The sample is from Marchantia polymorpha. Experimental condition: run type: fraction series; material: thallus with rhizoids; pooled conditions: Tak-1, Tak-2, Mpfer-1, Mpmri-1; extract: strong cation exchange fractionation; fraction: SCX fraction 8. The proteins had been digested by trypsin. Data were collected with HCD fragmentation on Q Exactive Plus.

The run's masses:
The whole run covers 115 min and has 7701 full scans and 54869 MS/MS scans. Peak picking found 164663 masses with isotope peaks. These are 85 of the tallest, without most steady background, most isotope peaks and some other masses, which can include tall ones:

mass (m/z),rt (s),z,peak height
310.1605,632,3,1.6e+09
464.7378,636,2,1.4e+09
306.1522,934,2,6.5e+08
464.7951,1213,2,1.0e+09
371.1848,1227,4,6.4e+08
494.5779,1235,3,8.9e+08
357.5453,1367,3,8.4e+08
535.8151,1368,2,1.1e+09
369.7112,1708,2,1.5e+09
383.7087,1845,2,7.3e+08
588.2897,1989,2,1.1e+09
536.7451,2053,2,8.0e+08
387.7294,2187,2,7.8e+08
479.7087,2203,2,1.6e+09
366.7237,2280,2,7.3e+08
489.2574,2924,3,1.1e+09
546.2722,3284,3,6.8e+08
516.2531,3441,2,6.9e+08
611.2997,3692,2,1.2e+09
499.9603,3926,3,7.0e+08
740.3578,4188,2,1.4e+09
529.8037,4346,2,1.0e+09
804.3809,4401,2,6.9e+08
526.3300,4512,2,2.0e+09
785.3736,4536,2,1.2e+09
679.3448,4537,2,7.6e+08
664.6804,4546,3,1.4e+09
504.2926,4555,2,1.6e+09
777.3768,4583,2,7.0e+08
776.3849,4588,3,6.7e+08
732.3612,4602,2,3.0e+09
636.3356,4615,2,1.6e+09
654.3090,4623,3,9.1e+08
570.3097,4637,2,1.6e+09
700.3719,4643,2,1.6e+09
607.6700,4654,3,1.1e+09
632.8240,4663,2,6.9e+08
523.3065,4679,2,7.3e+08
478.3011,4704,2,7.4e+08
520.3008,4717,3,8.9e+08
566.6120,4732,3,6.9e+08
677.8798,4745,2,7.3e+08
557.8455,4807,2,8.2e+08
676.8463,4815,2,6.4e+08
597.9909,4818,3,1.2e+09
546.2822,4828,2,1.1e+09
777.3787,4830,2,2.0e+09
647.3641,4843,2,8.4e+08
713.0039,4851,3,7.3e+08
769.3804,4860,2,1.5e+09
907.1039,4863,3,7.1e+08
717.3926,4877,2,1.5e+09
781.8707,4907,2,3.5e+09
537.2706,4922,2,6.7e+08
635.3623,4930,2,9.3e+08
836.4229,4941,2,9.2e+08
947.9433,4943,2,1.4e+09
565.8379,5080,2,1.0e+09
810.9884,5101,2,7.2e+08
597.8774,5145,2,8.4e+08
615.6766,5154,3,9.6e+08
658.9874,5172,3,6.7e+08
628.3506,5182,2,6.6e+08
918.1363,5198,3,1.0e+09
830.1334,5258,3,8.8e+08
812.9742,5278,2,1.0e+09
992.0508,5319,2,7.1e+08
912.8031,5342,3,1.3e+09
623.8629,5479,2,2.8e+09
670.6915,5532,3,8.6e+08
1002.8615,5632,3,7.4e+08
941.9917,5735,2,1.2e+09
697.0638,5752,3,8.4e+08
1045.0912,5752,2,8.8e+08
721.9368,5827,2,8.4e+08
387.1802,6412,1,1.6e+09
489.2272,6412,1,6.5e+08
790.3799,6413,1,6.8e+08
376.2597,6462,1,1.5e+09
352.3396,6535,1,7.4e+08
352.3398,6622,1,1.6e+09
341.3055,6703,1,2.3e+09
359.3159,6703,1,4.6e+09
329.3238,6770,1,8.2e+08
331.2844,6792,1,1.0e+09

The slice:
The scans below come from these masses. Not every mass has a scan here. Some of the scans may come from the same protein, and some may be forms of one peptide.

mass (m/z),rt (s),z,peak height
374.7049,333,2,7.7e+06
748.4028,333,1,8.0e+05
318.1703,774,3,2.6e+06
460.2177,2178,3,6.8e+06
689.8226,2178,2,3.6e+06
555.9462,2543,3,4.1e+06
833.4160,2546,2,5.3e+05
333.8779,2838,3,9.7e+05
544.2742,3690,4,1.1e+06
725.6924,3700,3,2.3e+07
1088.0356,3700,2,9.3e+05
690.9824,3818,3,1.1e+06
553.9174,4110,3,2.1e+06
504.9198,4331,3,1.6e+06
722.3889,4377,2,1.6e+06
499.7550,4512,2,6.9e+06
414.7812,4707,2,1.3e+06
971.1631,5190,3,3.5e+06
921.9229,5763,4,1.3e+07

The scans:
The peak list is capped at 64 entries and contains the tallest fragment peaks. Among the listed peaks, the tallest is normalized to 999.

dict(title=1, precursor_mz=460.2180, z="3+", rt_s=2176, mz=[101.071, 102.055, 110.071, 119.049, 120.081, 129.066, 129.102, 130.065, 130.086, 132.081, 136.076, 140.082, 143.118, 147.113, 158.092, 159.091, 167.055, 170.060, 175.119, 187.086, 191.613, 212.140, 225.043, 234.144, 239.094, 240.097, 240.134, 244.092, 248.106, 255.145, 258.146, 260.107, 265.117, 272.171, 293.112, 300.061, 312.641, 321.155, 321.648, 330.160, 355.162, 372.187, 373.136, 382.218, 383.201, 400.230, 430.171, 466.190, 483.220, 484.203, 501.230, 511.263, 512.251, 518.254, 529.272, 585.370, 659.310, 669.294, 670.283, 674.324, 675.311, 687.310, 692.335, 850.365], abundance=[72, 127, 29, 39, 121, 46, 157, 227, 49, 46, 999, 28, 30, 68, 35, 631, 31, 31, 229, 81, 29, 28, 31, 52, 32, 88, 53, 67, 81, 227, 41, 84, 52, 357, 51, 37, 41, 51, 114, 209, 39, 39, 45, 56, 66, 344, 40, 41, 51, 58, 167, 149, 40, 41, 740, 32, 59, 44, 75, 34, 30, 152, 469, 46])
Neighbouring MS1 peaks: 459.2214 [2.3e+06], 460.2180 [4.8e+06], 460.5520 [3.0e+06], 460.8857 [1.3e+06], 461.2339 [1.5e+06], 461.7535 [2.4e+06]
Shortlist: {"KENEWYEQPR": 0.99}
Protein: 4-(cytidine 5'-diphospho)-2-C-methyl-D-erythritol kinase (Mp_1g16290, A0AAF6AQS3)
Annotated peaks:
136.076	imm Y
529.272	y4
159.091	imm W
692.335	y5
272.171	y2
400.230	y3
175.119	y1
255.145	y2-NH3
501.230	b4
687.310	b5
511.263	y4-H2O
102.055	imm E
670.283	b5-NH3
101.071	imm Q
244.092	int. EN
383.201	y3-NH3
659.310	a5
484.203	b4-NH3
382.218	y3-H2O
240.134	b2-H2O
265.117	int. YE-CO
293.112	int. YE
483.220	b4-H2O
850.365	b6
373.136	int. ENE
669.294	b5-H2O
258.146	b2
430.171	int. NEW
512.251	y4-NH3
355.162	b3-NH3
372.187	b3
158.092	y1-NH3
674.324	y5-H2O
675.311	y5-NH3

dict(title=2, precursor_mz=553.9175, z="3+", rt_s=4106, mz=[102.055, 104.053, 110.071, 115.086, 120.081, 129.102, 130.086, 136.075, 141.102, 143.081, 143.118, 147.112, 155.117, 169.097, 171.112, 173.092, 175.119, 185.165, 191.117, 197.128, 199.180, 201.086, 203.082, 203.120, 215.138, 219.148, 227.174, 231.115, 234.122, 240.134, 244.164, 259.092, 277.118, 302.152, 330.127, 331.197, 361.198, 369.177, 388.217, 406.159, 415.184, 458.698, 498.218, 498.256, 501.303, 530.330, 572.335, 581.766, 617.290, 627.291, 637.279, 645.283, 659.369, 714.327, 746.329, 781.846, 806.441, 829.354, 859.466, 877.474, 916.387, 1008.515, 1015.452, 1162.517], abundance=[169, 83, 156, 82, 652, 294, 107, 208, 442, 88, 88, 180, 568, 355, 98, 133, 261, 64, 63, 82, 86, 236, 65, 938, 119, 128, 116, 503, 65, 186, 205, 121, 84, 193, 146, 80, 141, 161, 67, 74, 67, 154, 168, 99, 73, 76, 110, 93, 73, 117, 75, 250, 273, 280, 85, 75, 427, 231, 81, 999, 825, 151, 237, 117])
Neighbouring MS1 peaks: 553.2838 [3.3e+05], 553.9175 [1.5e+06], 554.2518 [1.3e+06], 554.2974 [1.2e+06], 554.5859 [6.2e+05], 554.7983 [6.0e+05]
Shortlist: no reliable match

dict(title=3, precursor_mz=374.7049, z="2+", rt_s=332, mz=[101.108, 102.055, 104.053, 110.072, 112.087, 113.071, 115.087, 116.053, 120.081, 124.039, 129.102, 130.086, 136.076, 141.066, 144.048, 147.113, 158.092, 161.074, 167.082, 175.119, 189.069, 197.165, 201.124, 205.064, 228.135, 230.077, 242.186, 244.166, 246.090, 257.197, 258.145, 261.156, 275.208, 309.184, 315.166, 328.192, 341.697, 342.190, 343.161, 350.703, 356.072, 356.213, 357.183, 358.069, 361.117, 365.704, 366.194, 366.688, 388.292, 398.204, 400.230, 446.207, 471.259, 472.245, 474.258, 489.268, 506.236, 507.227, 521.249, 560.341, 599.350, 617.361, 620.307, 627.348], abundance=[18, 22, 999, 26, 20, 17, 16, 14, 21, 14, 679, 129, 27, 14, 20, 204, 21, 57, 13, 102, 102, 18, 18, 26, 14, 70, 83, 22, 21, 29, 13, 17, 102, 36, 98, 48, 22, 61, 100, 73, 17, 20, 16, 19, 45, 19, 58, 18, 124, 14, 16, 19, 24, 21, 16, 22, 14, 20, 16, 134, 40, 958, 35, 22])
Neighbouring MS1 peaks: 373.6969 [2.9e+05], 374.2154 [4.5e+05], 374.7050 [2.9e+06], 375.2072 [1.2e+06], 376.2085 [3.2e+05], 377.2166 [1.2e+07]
Shortlist: {"MGGDLKK": 0.99}
Protein: tyrosine--tRNA ligase (AXG93_146s1450, A0A176W7M9)
Annotated peaks:
104.053	imm M
617.361	y6
129.102	y1-H2O
147.113	y1
560.341	y5
130.086	y1-NH3
388.292	y3
189.069	b2
275.208	y2
343.161	int. GGDL
242.186	int. LK
230.077	int. GGD
366.194	prec-NH3^2+
161.074	a2
361.117	b4
599.350	y6-H2O
309.184	y6^2+
257.197	y2-H2O
246.090	b3
365.704	prec-H2O^2+
101.108	imm K

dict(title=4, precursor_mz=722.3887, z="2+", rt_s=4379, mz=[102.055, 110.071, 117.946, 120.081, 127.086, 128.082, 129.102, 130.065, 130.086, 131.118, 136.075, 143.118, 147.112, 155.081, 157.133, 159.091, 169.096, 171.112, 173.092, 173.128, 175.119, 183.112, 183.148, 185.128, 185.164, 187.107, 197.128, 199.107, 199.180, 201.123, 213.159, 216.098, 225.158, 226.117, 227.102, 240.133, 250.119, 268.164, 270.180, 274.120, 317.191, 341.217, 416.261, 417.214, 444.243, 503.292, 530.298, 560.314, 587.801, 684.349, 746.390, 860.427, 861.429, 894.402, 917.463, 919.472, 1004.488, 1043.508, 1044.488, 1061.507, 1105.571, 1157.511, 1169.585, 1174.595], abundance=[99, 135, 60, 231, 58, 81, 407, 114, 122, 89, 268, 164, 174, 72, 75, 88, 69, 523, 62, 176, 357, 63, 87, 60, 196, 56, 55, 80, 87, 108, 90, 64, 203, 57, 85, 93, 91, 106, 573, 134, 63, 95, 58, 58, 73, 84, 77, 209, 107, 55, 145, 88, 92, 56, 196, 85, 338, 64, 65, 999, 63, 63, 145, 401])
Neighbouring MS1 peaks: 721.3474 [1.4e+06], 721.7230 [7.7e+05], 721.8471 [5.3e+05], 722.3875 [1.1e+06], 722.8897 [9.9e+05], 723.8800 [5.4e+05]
Shortlist: {"VAVIGSGNWGSVAAR": 0.99}
Protein: Glycerol-3-phosphate dehydrogenase [NAD(+)] (Mp_7g05390, A0AAF6BWD8)
Annotated peaks:
1061.507	y11
270.180	b3
171.112	b2
1174.595	y12
175.119	y1
1004.488	y10
560.314	y6
917.463	y9
185.164	int. VI-CO
143.118	a2
746.390	y7
587.801	y12^2+
341.217	int. AVIG
861.429	y8 M+1
213.159	int. VI
860.427	y8
159.091	imm W
503.292	y5
169.096	int. SV-H2O
1044.488	y11-NH3
1043.508	y11-H2O
317.191	y3
416.261	y4
187.107	int. SV

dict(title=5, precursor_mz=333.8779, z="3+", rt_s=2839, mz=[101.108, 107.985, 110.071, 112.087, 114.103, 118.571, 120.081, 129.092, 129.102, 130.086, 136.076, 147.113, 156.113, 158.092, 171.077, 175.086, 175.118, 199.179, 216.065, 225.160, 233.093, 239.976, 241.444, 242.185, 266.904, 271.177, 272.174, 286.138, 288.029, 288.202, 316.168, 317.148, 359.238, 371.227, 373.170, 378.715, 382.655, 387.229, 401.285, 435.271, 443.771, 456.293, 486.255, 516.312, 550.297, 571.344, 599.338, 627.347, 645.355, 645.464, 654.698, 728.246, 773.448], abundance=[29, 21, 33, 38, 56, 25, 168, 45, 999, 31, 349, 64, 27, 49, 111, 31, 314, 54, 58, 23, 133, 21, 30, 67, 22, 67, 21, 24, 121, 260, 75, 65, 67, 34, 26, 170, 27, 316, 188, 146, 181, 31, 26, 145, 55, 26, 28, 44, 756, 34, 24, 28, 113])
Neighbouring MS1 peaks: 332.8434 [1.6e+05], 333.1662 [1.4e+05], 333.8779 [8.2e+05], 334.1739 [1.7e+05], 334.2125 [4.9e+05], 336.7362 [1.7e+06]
Shortlist: {"ILKEDILR": 0.99}
Protein: Dihydrolipoamide acetyltransferase component of pyruvate dehydrogenase complex (AXG93_1162s1120, A0A176WSG2)
Annotated peaks:
645.355	y5
387.229	y6^2+
175.118	y1
288.202	y2
401.285	y3
443.771	y7^2+
378.715	y6-NH3^2+
516.312	y4
773.448	y6
271.177	y2-NH3
242.185	int. LK
199.179	a2
158.092	y1-NH3
627.347	y5-H2O
112.087	imm R-NH3
371.227	int. LKE
101.108	imm K
599.338	b5
373.170	int. KED
571.344	a5
486.255	int. LKED

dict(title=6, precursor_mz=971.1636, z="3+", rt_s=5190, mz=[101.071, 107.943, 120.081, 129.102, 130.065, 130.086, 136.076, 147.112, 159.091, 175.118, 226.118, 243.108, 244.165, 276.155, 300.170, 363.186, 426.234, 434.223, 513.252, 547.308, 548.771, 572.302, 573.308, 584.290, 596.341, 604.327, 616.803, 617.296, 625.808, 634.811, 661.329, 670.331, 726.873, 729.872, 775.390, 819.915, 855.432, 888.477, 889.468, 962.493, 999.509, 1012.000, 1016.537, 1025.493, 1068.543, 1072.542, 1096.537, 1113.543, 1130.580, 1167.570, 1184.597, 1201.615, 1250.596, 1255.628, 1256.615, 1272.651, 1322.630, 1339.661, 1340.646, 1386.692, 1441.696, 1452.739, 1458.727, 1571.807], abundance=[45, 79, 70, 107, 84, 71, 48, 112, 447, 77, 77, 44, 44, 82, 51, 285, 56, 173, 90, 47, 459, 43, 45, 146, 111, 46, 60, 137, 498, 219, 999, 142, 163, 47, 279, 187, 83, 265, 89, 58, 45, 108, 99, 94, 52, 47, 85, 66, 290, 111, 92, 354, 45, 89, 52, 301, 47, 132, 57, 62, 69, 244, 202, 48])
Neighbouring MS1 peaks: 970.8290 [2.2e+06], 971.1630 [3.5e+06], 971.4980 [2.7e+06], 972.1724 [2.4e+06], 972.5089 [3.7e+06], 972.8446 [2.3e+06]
Shortlist: {"VPTGAGLGGGSGNAATALWAANQLNGGLASEK with an M+1 precursor": 0.90, "PVTGAGLGGGSGNAATALWAANQLNGGLASEK with an M+1 precursor": 0.05}
Protein: 4-(cytidine 5'-diphospho)-2-C-methyl-D-erythritol kinase (Mp_1g16290, A0AAF6AQS3)
Annotated peaks (first sequence):
159.091	imm W
1201.615	y12
1272.651	y13
1130.580	y11
363.186	y3
775.390	y8
888.477	y9
1452.739	b18
1458.727	y14
434.223	y4
1339.661	b17
147.112	y1
1167.570	b15
596.341	b7
129.102	y1-H2O
1016.537	y10
1025.493	b13
1184.597	y12-NH3
1255.628	y13-NH3
1096.537	b14
276.155	y2
130.086	y1-NH3
1441.696	y14-NH3
1113.543	y11-NH3
426.234	b5
1068.543	a14
300.170	int. LW
1571.807	y15
1072.542	y22^2+
547.308	y5
729.872	y14^2+
1322.630	b17-NH3
604.327	y6
1250.596	b16-H2O
101.071	imm Q
999.509	y10-NH3
243.108	int. NQ

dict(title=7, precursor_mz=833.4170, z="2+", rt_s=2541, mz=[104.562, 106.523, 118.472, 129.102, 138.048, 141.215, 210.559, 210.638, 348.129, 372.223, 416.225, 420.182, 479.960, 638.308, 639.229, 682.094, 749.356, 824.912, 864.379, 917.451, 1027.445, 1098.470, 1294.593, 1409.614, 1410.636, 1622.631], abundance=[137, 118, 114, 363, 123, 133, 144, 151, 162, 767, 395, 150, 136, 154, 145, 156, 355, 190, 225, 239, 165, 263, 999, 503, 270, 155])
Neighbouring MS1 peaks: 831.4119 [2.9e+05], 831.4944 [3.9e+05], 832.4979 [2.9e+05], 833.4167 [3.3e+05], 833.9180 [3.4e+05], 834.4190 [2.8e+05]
Shortlist: {"KKDPVAYDGFEPSGR": 0.99}
Protein: tyrosine--tRNA ligase (AXG93_146s1450, A0A176W7M9)
Annotated peaks:
1294.593	y12
372.223	b3
1409.614	y13
416.225	y4
749.356	y7
1098.470	y10
864.379	y8
824.912	prec-NH3^2+
1027.445	y9

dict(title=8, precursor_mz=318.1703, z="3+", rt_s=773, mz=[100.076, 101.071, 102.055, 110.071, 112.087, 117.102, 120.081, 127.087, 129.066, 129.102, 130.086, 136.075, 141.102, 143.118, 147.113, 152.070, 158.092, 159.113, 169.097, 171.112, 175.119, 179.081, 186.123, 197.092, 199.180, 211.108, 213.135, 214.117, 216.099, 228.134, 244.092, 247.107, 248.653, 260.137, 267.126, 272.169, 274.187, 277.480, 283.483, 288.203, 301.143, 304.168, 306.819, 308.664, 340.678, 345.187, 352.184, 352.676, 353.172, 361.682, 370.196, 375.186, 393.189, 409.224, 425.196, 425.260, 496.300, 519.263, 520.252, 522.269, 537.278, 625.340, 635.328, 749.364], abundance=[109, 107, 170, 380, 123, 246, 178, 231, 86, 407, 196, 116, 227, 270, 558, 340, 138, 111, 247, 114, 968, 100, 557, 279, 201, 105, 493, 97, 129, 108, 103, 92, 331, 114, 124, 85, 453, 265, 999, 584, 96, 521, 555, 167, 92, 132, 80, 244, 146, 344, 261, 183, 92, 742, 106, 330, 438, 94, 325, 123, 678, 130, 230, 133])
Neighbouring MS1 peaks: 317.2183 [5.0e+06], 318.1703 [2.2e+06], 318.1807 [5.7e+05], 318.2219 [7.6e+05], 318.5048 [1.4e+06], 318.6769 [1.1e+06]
Shortlist: {"NVNEAHLR": 0.99}
Protein: RRM domain-containing protein (AXG93_1962s1040, A0A176WDQ2)
Annotated peaks:
175.119	y1
288.203	y2
186.123	a2
304.168	y5-H2O^2+
213.135	y3^2+
496.300	y4
110.071	imm H
361.682	y6-NH3^2+
248.653	y4^2+
425.260	y3
197.092	b2-NH3
370.196	y6^2+
102.055	imm E
158.092	y1-NH3
625.340	y5
112.087	imm R-NH3
214.117	b2

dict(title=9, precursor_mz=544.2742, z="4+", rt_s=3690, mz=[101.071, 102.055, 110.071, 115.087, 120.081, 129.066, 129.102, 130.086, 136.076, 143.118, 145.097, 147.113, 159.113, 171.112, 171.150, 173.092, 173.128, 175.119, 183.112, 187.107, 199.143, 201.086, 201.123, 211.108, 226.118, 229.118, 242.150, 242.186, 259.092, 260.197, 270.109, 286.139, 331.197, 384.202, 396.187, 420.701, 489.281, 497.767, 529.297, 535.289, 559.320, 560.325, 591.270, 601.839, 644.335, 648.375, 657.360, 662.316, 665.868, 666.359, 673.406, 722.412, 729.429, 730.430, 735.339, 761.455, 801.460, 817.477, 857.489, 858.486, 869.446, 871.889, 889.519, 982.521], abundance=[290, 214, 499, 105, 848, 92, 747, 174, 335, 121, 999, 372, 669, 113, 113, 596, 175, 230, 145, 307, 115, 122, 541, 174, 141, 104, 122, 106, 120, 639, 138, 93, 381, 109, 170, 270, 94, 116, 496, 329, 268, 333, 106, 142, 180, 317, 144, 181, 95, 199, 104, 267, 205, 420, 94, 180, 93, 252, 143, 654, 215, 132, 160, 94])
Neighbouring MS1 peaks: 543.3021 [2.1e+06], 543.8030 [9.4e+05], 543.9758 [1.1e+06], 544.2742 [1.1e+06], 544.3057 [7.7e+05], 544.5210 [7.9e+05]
Shortlist: {"TAEELKEDYTSGALHPGDLK": 0.90}
Protein: tyrosine--tRNA ligase (AXG93_146s1450, A0A176W7M9)
Annotated peaks:
145.097	a2
129.102	y1-H2O
260.197	y2
173.092	b2
110.071	imm H
529.297	y5
147.113	y1
136.076	imm Y
102.055	imm E
666.359	y6
130.086	y1-NH3
270.109	int. PGD
242.150	int. GAL
497.767	y10^2+
242.186	y2-H2O
286.139	int. GDL

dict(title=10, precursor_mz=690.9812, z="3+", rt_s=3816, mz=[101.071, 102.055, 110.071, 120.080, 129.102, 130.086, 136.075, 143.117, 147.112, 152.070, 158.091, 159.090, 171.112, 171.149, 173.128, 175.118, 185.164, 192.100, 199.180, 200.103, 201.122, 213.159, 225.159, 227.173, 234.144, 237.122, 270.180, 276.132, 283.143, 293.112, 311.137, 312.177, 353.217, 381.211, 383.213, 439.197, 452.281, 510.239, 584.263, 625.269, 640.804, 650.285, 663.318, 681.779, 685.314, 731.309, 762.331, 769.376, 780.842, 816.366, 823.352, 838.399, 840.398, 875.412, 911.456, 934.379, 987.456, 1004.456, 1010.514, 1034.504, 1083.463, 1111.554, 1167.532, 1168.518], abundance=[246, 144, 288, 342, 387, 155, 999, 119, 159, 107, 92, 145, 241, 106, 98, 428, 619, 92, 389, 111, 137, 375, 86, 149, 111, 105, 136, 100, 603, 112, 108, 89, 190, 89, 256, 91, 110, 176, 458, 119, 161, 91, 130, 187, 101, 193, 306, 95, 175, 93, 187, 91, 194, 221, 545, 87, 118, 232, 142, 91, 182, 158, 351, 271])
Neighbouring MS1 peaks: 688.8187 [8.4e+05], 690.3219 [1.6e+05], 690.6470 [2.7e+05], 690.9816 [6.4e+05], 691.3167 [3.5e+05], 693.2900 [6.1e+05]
Shortlist: {"YFQAVVSEEDGM[+15.9949]DSIAHR with an M+1 precursor": 0.99}
Protein: Uncharacterized protein (Mp_7g17320, A0AAF6C0Q9)
Annotated peaks:
136.075	imm Y
283.143	a2
175.118	y1
120.080	imm F
110.071	imm H
1168.518	b10
383.213	y3
101.071	imm Q
731.309	y13^2+
681.779	y12^2+
510.239	b4
780.842	y14^2+
102.055	imm E
270.180	int. AVV
311.137	b2
816.366	y15^2+
158.091	y1-NH3
439.197	b3
312.177	y2

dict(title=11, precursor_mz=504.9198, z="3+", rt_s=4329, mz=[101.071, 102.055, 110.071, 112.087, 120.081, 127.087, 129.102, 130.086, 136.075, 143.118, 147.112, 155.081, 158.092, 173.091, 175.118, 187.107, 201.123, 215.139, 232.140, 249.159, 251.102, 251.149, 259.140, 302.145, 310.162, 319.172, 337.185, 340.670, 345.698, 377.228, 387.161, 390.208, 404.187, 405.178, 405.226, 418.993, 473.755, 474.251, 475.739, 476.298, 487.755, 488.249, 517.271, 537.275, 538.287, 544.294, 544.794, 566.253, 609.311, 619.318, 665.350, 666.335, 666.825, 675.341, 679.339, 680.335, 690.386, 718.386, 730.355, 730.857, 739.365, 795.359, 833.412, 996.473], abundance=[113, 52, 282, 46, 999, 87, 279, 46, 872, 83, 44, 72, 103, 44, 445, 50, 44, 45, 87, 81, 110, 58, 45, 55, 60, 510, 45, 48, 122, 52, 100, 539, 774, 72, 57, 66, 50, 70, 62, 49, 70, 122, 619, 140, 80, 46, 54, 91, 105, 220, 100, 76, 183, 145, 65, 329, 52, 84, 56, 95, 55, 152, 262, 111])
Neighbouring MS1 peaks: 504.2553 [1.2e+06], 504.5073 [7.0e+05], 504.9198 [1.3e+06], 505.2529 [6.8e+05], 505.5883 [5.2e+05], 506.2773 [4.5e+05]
Shortlist: {"GPLHVDVDYLNDR": 0.99}
Protein: Uncharacterized protein (Mp_7g17320, A0AAF6C0Q9)
Annotated peaks:
136.075	imm Y
404.187	y3
517.271	y4
175.118	y1
680.335	y5
110.071	imm H
833.412	b8
619.318	b6
795.359	y6
996.473	b9
158.092	y1-NH3
387.161	y3-NH3
127.087	a2
718.386	b7
155.081	b2
310.162	b6^2+
251.149	int. LH
405.226	b4
377.228	a4
340.670	y5^2+
112.087	imm R-NH3
259.140	y4^2+

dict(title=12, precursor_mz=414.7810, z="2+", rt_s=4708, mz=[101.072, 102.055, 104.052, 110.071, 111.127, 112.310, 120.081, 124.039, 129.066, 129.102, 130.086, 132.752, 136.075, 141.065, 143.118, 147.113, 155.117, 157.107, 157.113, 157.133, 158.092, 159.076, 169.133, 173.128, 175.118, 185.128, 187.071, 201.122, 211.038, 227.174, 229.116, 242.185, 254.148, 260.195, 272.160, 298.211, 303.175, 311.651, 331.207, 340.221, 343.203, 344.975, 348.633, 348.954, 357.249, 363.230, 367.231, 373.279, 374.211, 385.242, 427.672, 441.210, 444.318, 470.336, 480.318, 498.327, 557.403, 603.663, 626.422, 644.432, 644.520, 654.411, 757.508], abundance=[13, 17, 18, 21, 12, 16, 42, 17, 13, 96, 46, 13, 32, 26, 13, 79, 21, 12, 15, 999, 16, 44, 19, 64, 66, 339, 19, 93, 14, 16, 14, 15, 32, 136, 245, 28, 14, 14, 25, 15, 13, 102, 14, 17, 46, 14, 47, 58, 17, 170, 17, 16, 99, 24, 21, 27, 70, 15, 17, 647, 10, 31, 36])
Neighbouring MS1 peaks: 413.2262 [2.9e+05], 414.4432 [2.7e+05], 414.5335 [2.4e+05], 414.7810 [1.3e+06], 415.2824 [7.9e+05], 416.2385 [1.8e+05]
Shortlist: {"ALSLALLK": 0.99}
Protein: Dihydrolipoamide acetyltransferase component of pyruvate dehydrogenase complex (AXG93_1162s1120, A0A176WSG2)
Annotated peaks:
157.133	a2
644.432	y6
185.128	b2
272.160	b3
385.242	b4
260.195	y2
444.318	y4
129.102	y1-H2O
201.122	int. LS
147.113	y1
557.403	y5
173.128	int. LS-CO
373.279	y3
367.231	b4-H2O
357.249	a4
130.086	y1-NH3
757.508	y7
254.148	b3-H2O
298.211	int. LAL
626.422	y6-H2O
227.174	int. LL
242.185	y2-H2O

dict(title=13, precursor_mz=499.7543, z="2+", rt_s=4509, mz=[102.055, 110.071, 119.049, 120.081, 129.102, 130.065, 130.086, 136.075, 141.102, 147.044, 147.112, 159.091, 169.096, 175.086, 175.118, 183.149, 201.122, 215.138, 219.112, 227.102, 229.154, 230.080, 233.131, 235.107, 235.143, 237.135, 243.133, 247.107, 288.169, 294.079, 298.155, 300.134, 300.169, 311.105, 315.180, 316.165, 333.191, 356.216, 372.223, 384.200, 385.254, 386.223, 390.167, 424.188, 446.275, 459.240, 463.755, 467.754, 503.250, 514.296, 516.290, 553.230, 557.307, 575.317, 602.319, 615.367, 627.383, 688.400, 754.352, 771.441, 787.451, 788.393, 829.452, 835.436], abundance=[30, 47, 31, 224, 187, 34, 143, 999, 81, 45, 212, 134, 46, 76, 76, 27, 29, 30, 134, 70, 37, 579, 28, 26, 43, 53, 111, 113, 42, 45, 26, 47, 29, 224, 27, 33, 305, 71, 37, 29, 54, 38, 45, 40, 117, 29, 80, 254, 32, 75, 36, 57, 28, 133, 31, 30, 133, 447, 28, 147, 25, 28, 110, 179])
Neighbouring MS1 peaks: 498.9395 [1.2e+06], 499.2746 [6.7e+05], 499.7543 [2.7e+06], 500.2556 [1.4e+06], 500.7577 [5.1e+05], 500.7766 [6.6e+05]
Shortlist: {"YM[+15.9949]IEIWK": 0.99}
Protein: tyrosine--tRNA ligase (AXG93_146s1450, A0A176W7M9)
Annotated peaks:
136.075	imm Y
688.400	y5
333.191	y2
467.754	prec-CH4SO^2+
311.105	b2
147.112	y1
129.102	y1-H2O
835.436	y6
771.441	y6-CH4SO
130.086	y1-NH3
159.091	imm W
575.317	y4
446.275	y3
247.107	b2-CH4SO
243.133	int. IE
356.216	int. IEI
553.230	b4
390.167	int. M[+15.9949]IE
424.188	b3
316.165	y2-NH3
503.250	int. M[+15.9949]IEI
602.319	b5-CH4SO
102.055	imm E
215.138	int. IE-CO
300.169	int. IW
788.393	b6-CH4SO
557.307	y4-H2O
315.180	y2-H2O

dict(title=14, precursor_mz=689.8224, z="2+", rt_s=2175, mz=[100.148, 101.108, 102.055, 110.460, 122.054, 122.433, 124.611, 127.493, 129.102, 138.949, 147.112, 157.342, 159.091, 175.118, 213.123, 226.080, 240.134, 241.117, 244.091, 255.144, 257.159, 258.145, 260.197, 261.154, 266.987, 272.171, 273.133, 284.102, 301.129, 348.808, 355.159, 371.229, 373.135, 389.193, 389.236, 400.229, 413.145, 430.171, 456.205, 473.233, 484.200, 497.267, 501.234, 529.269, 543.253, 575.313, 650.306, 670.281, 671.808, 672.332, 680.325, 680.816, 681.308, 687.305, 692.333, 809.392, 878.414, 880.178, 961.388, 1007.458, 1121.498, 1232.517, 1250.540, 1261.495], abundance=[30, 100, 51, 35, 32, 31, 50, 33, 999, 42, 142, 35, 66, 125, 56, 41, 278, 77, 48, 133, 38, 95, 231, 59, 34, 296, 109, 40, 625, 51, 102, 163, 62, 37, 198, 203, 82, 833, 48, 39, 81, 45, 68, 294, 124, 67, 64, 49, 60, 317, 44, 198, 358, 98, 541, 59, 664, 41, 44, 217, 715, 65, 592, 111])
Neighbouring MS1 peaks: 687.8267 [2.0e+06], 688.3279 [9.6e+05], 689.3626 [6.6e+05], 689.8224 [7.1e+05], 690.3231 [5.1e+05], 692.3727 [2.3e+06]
The same neutral mass as scan 1, in a different charge state and at about the same time. Shared peaks include that scan's b2, b4, b5, y1, y2, y3, y4 and y5.
Shortlist: {"KENEWYEQPR": 0.99}
Protein: 4-(cytidine 5'-diphospho)-2-C-methyl-D-erythritol kinase (Mp_1g16290, A0AAF6AQS3)
Annotated peaks:
430.171	int. NEW
1121.498	y8
878.414	y6
1250.540	y9
692.333	y5
681.308	prec-NH3^2+
272.171	y2
529.269	y4
240.134	b2-H2O
1007.458	y7
400.229	y3
680.816	prec-H2O^2+
255.144	y2-NH3
175.118	y1
355.159	b3-NH3
101.108	a1
687.305	b5
258.145	b2
484.200	b4-NH3
241.117	b2-NH3
501.234	b4
159.091	imm W
373.135	int. ENE
102.055	imm E
670.281	b5-NH3
244.091	int. EN
226.080	int. EN-H2O
473.233	a4

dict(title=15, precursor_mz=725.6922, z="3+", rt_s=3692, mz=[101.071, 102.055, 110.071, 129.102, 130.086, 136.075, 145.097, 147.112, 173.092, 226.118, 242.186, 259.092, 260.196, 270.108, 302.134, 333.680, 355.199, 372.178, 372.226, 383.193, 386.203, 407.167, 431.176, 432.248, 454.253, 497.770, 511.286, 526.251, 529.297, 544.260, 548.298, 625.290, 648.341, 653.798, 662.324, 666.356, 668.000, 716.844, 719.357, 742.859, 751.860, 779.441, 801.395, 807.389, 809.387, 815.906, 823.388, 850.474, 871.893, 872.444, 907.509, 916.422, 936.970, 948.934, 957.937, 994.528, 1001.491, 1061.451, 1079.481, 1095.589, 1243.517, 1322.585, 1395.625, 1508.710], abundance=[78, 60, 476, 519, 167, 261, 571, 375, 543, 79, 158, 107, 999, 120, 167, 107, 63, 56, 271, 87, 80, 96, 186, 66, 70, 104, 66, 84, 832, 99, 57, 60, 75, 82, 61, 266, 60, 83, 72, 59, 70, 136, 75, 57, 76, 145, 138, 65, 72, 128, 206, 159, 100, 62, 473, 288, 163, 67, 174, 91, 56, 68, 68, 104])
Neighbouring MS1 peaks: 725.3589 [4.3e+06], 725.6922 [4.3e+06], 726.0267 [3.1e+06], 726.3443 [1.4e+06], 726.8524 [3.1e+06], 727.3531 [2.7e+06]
Shortlist: {"TAEELKEDYTSGALHPGDLK with an M+1 precursor": 0.99}
Protein: tyrosine--tRNA ligase (AXG93_146s1450, A0A176W7M9)
Annotated peaks:
260.196	y2
529.297	y5
145.097	a2
173.092	b2
129.102	y1-H2O
110.071	imm H
957.937	b18^2+
147.112	y1
994.528	y10
666.356	y6
136.075	imm Y
431.176	b4
1079.481	b9
302.134	b3
130.086	y1-NH3
1001.491	y18^2+
916.422	b8
242.186	y2-H2O
815.906	y15^2+
823.388	b15^2+
779.441	y7
872.444	y16^2+
270.108	int. PGD
333.680	y6^2+
259.092	int. EE
497.770	y10^2+
1508.710	b14
936.970	y17^2+
544.260	b5
407.167	int. HPGD
383.193	int. PGDL
526.251	b5-H2O
653.798	b12-H2O^2+
648.341	y6-H2O
801.395	b7
719.357	prec-H2O^3+
751.860	y14^2+
454.253	y9^2+
1395.625	b13
432.248	y4
511.286	y5-H2O
850.474	y8
948.934	b18-H2O^2+
668.000	y18^3+
102.055	imm E
742.859	y14-H2O^2+
807.389	y15-NH3^2+
548.298	y11^2+
372.178	int. EEL

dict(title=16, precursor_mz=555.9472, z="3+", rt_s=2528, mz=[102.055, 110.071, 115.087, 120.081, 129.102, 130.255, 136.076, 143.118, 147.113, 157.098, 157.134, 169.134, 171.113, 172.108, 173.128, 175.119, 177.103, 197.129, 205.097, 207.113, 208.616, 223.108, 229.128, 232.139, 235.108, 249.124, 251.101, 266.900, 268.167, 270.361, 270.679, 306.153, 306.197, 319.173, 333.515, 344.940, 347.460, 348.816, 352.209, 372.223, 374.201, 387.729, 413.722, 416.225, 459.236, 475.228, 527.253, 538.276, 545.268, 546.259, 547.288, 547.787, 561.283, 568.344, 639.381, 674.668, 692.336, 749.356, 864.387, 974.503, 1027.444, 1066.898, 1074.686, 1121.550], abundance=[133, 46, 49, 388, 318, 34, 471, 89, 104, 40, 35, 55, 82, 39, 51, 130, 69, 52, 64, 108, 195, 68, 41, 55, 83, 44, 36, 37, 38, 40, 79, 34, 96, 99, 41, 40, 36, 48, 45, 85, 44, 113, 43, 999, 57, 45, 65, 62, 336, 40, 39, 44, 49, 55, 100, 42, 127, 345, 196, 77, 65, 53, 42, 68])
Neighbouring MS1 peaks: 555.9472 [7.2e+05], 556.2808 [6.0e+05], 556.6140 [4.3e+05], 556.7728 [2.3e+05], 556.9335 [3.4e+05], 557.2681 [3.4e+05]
The same neutral mass as scan 7, at another charge and at about the same time. The peaks in common include that scan's b3, y4, y7, y8 and y9.
Shortlist: {"KKDPVAYDGFEPSGR": 0.99}
Protein: tyrosine--tRNA ligase (AXG93_146s1450, A0A176W7M9)
Annotated peaks:
416.225	y4
136.076	imm Y
120.081	imm F
749.356	y7
545.268	y5
129.102	b2^2+
864.387	y8
208.616	y4^2+
102.055	imm E
175.119	y1
692.336	y6
207.113	int. AY-CO
639.381	b6
319.173	y3
143.118	int. VA-CO
372.223	b3
235.108	int. AY
171.113	int. VA
974.503	b9
177.103	int. GF-CO
1121.550	b10
527.253	y5-H2O
1027.444	y9
205.097	int. GF
459.236	b8^2+
568.344	b5
232.139	y2
169.134	int. PV-CO
197.129	int. PV
561.283	b10^2+
546.259	int. PVAYD
268.167	int. PVA

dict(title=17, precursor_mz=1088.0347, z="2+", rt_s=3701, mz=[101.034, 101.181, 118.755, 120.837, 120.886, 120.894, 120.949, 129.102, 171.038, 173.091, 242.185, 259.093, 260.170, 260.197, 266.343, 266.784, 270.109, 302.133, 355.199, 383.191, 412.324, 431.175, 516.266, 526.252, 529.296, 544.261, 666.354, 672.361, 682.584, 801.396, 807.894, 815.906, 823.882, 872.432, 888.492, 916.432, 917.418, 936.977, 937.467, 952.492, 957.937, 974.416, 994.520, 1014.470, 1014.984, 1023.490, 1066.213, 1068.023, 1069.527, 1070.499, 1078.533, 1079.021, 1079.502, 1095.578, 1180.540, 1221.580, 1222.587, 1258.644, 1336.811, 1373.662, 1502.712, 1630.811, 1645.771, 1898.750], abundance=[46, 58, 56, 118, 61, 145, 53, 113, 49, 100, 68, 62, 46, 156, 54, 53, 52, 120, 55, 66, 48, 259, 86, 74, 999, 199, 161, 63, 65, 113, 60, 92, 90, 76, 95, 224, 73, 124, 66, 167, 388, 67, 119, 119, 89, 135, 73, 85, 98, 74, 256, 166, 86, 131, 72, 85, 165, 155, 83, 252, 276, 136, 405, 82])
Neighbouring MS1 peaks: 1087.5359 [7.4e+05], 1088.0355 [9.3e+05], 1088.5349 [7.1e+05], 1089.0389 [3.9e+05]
Shortlist: {"TAEELKEDYTSGALHPGDLK with an M+1 precursor": 0.99}
Protein: tyrosine--tRNA ligase (AXG93_146s1450, A0A176W7M9)
Annotated peaks:
529.296	y5
1645.771	b15
957.937	b18^2+
1502.712	y14
431.175	b4
1078.533	prec-H2O^2+
1373.662	y13
916.432	b8
544.261	b5
1079.021	prec-NH3^2+
666.354	y6
260.197	y2
1258.644	y12
1630.811	y15
1095.578	y11
936.977	y17^2+
302.133	b3
994.520	y10
1014.470	b19^2+
129.102	y1-H2O
801.396	b7
173.091	b2
815.906	y15^2+
516.266	a5
1079.502	b9
872.432	y16^2+
526.252	b5-H2O
1180.540	b10
242.185	y2-H2O
383.191	int. PGDL
672.361	b6
259.093	int. EE
270.109	int. PGD

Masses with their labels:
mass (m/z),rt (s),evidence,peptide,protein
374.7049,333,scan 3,MGGDLKK,tyrosine--tRNA ligase (A0A176W7M9)
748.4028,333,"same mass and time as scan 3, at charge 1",MGGDLKK,tyrosine--tRNA ligase (A0A176W7M9)
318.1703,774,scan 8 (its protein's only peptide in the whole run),NVNEAHLR,RRM domain-containing protein (A0A176WDQ2) (rests on one peptide)
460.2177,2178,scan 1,KENEWYEQPR,4-(cytidine 5'-diphospho)-2-C-methyl-D-erythritol kinase (A0AAF6AQS3)
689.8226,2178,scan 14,KENEWYEQPR,4-(cytidine 5'-diphospho)-2-C-methyl-D-erythritol kinase (A0AAF6AQS3)
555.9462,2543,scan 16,KKDPVAYDGFEPSGR,tyrosine--tRNA ligase (A0A176W7M9)
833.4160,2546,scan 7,KKDPVAYDGFEPSGR,tyrosine--tRNA ligase (A0A176W7M9)
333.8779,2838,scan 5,ILKEDILR,Dihydrolipoamide acetyltransferase component of pyruvate dehydrogenase complex (A0A176WSG2)
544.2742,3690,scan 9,TAEELKEDYTSGALHPGDLK,tyrosine--tRNA ligase (A0A176W7M9)
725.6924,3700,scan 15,TAEELKEDYTSGALHPGDLK with an M+1 precursor,tyrosine--tRNA ligase (A0A176W7M9)
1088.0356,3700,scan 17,TAEELKEDYTSGALHPGDLK with an M+1 precursor,tyrosine--tRNA ligase (A0A176W7M9)
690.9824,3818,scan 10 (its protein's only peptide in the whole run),YFQAVVSEEDGM[+15.9949]DSIAHR with an M+1 precursor,Uncharacterized protein (A0AAF6C0Q9) (rests on one peptide)
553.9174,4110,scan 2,unassigned,-
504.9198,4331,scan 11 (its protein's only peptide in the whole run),GPLHVDVDYLNDR,Uncharacterized protein (A0AAF6C0Q9) (rests on one peptide)
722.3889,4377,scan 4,VAVIGSGNWGSVAAR,Glycerol-3-phosphate dehydrogenase [NAD(+)] (A0AAF6BWD8)
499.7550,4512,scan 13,YM[+15.9949]IEIWK,tyrosine--tRNA ligase (A0A176W7M9)
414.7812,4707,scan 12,ALSLALLK,Dihydrolipoamide acetyltransferase component of pyruvate dehydrogenase complex (A0A176WSG2)
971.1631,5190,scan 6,VPTGAGLGGGSGNAATALWAANQLNGGLASEK with an M+1 precursor,4-(cytidine 5'-diphospho)-2-C-methyl-D-erythritol kinase (A0AAF6AQS3)
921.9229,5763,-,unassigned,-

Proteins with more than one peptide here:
- Scans 1, 6 and 14: 2 peptides of 4-(cytidine 5'-diphospho)-2-C-methyl-D-erythritol kinase (Mp_1g16290, A0AAF6AQS3). These scans cover residues 206-237 and 399-408 of its 415 residues.
- Scans 3, 7, 9, 13, 15, 16 and 17: 4 peptides of tyrosine--tRNA ligase (AXG93_146s1450, A0A176W7M9). These scans cover residues 66-80, 118-124, 131-137 and 277-296 of its 347 residues.
- Scans 5 and 12: 2 peptides of Dihydrolipoamide acetyltransferase component of pyruvate dehydrogenase complex (AXG93_1162s1120, A0A176WSG2). These scans cover residues 255-262 and 385-392 of its 553 residues.
- Scans 10 and 11: 2 peptides of Uncharacterized protein (Mp_7g17320, A0AAF6C0Q9). These scans cover residues 98-110 and 255-272 of its 371 residues.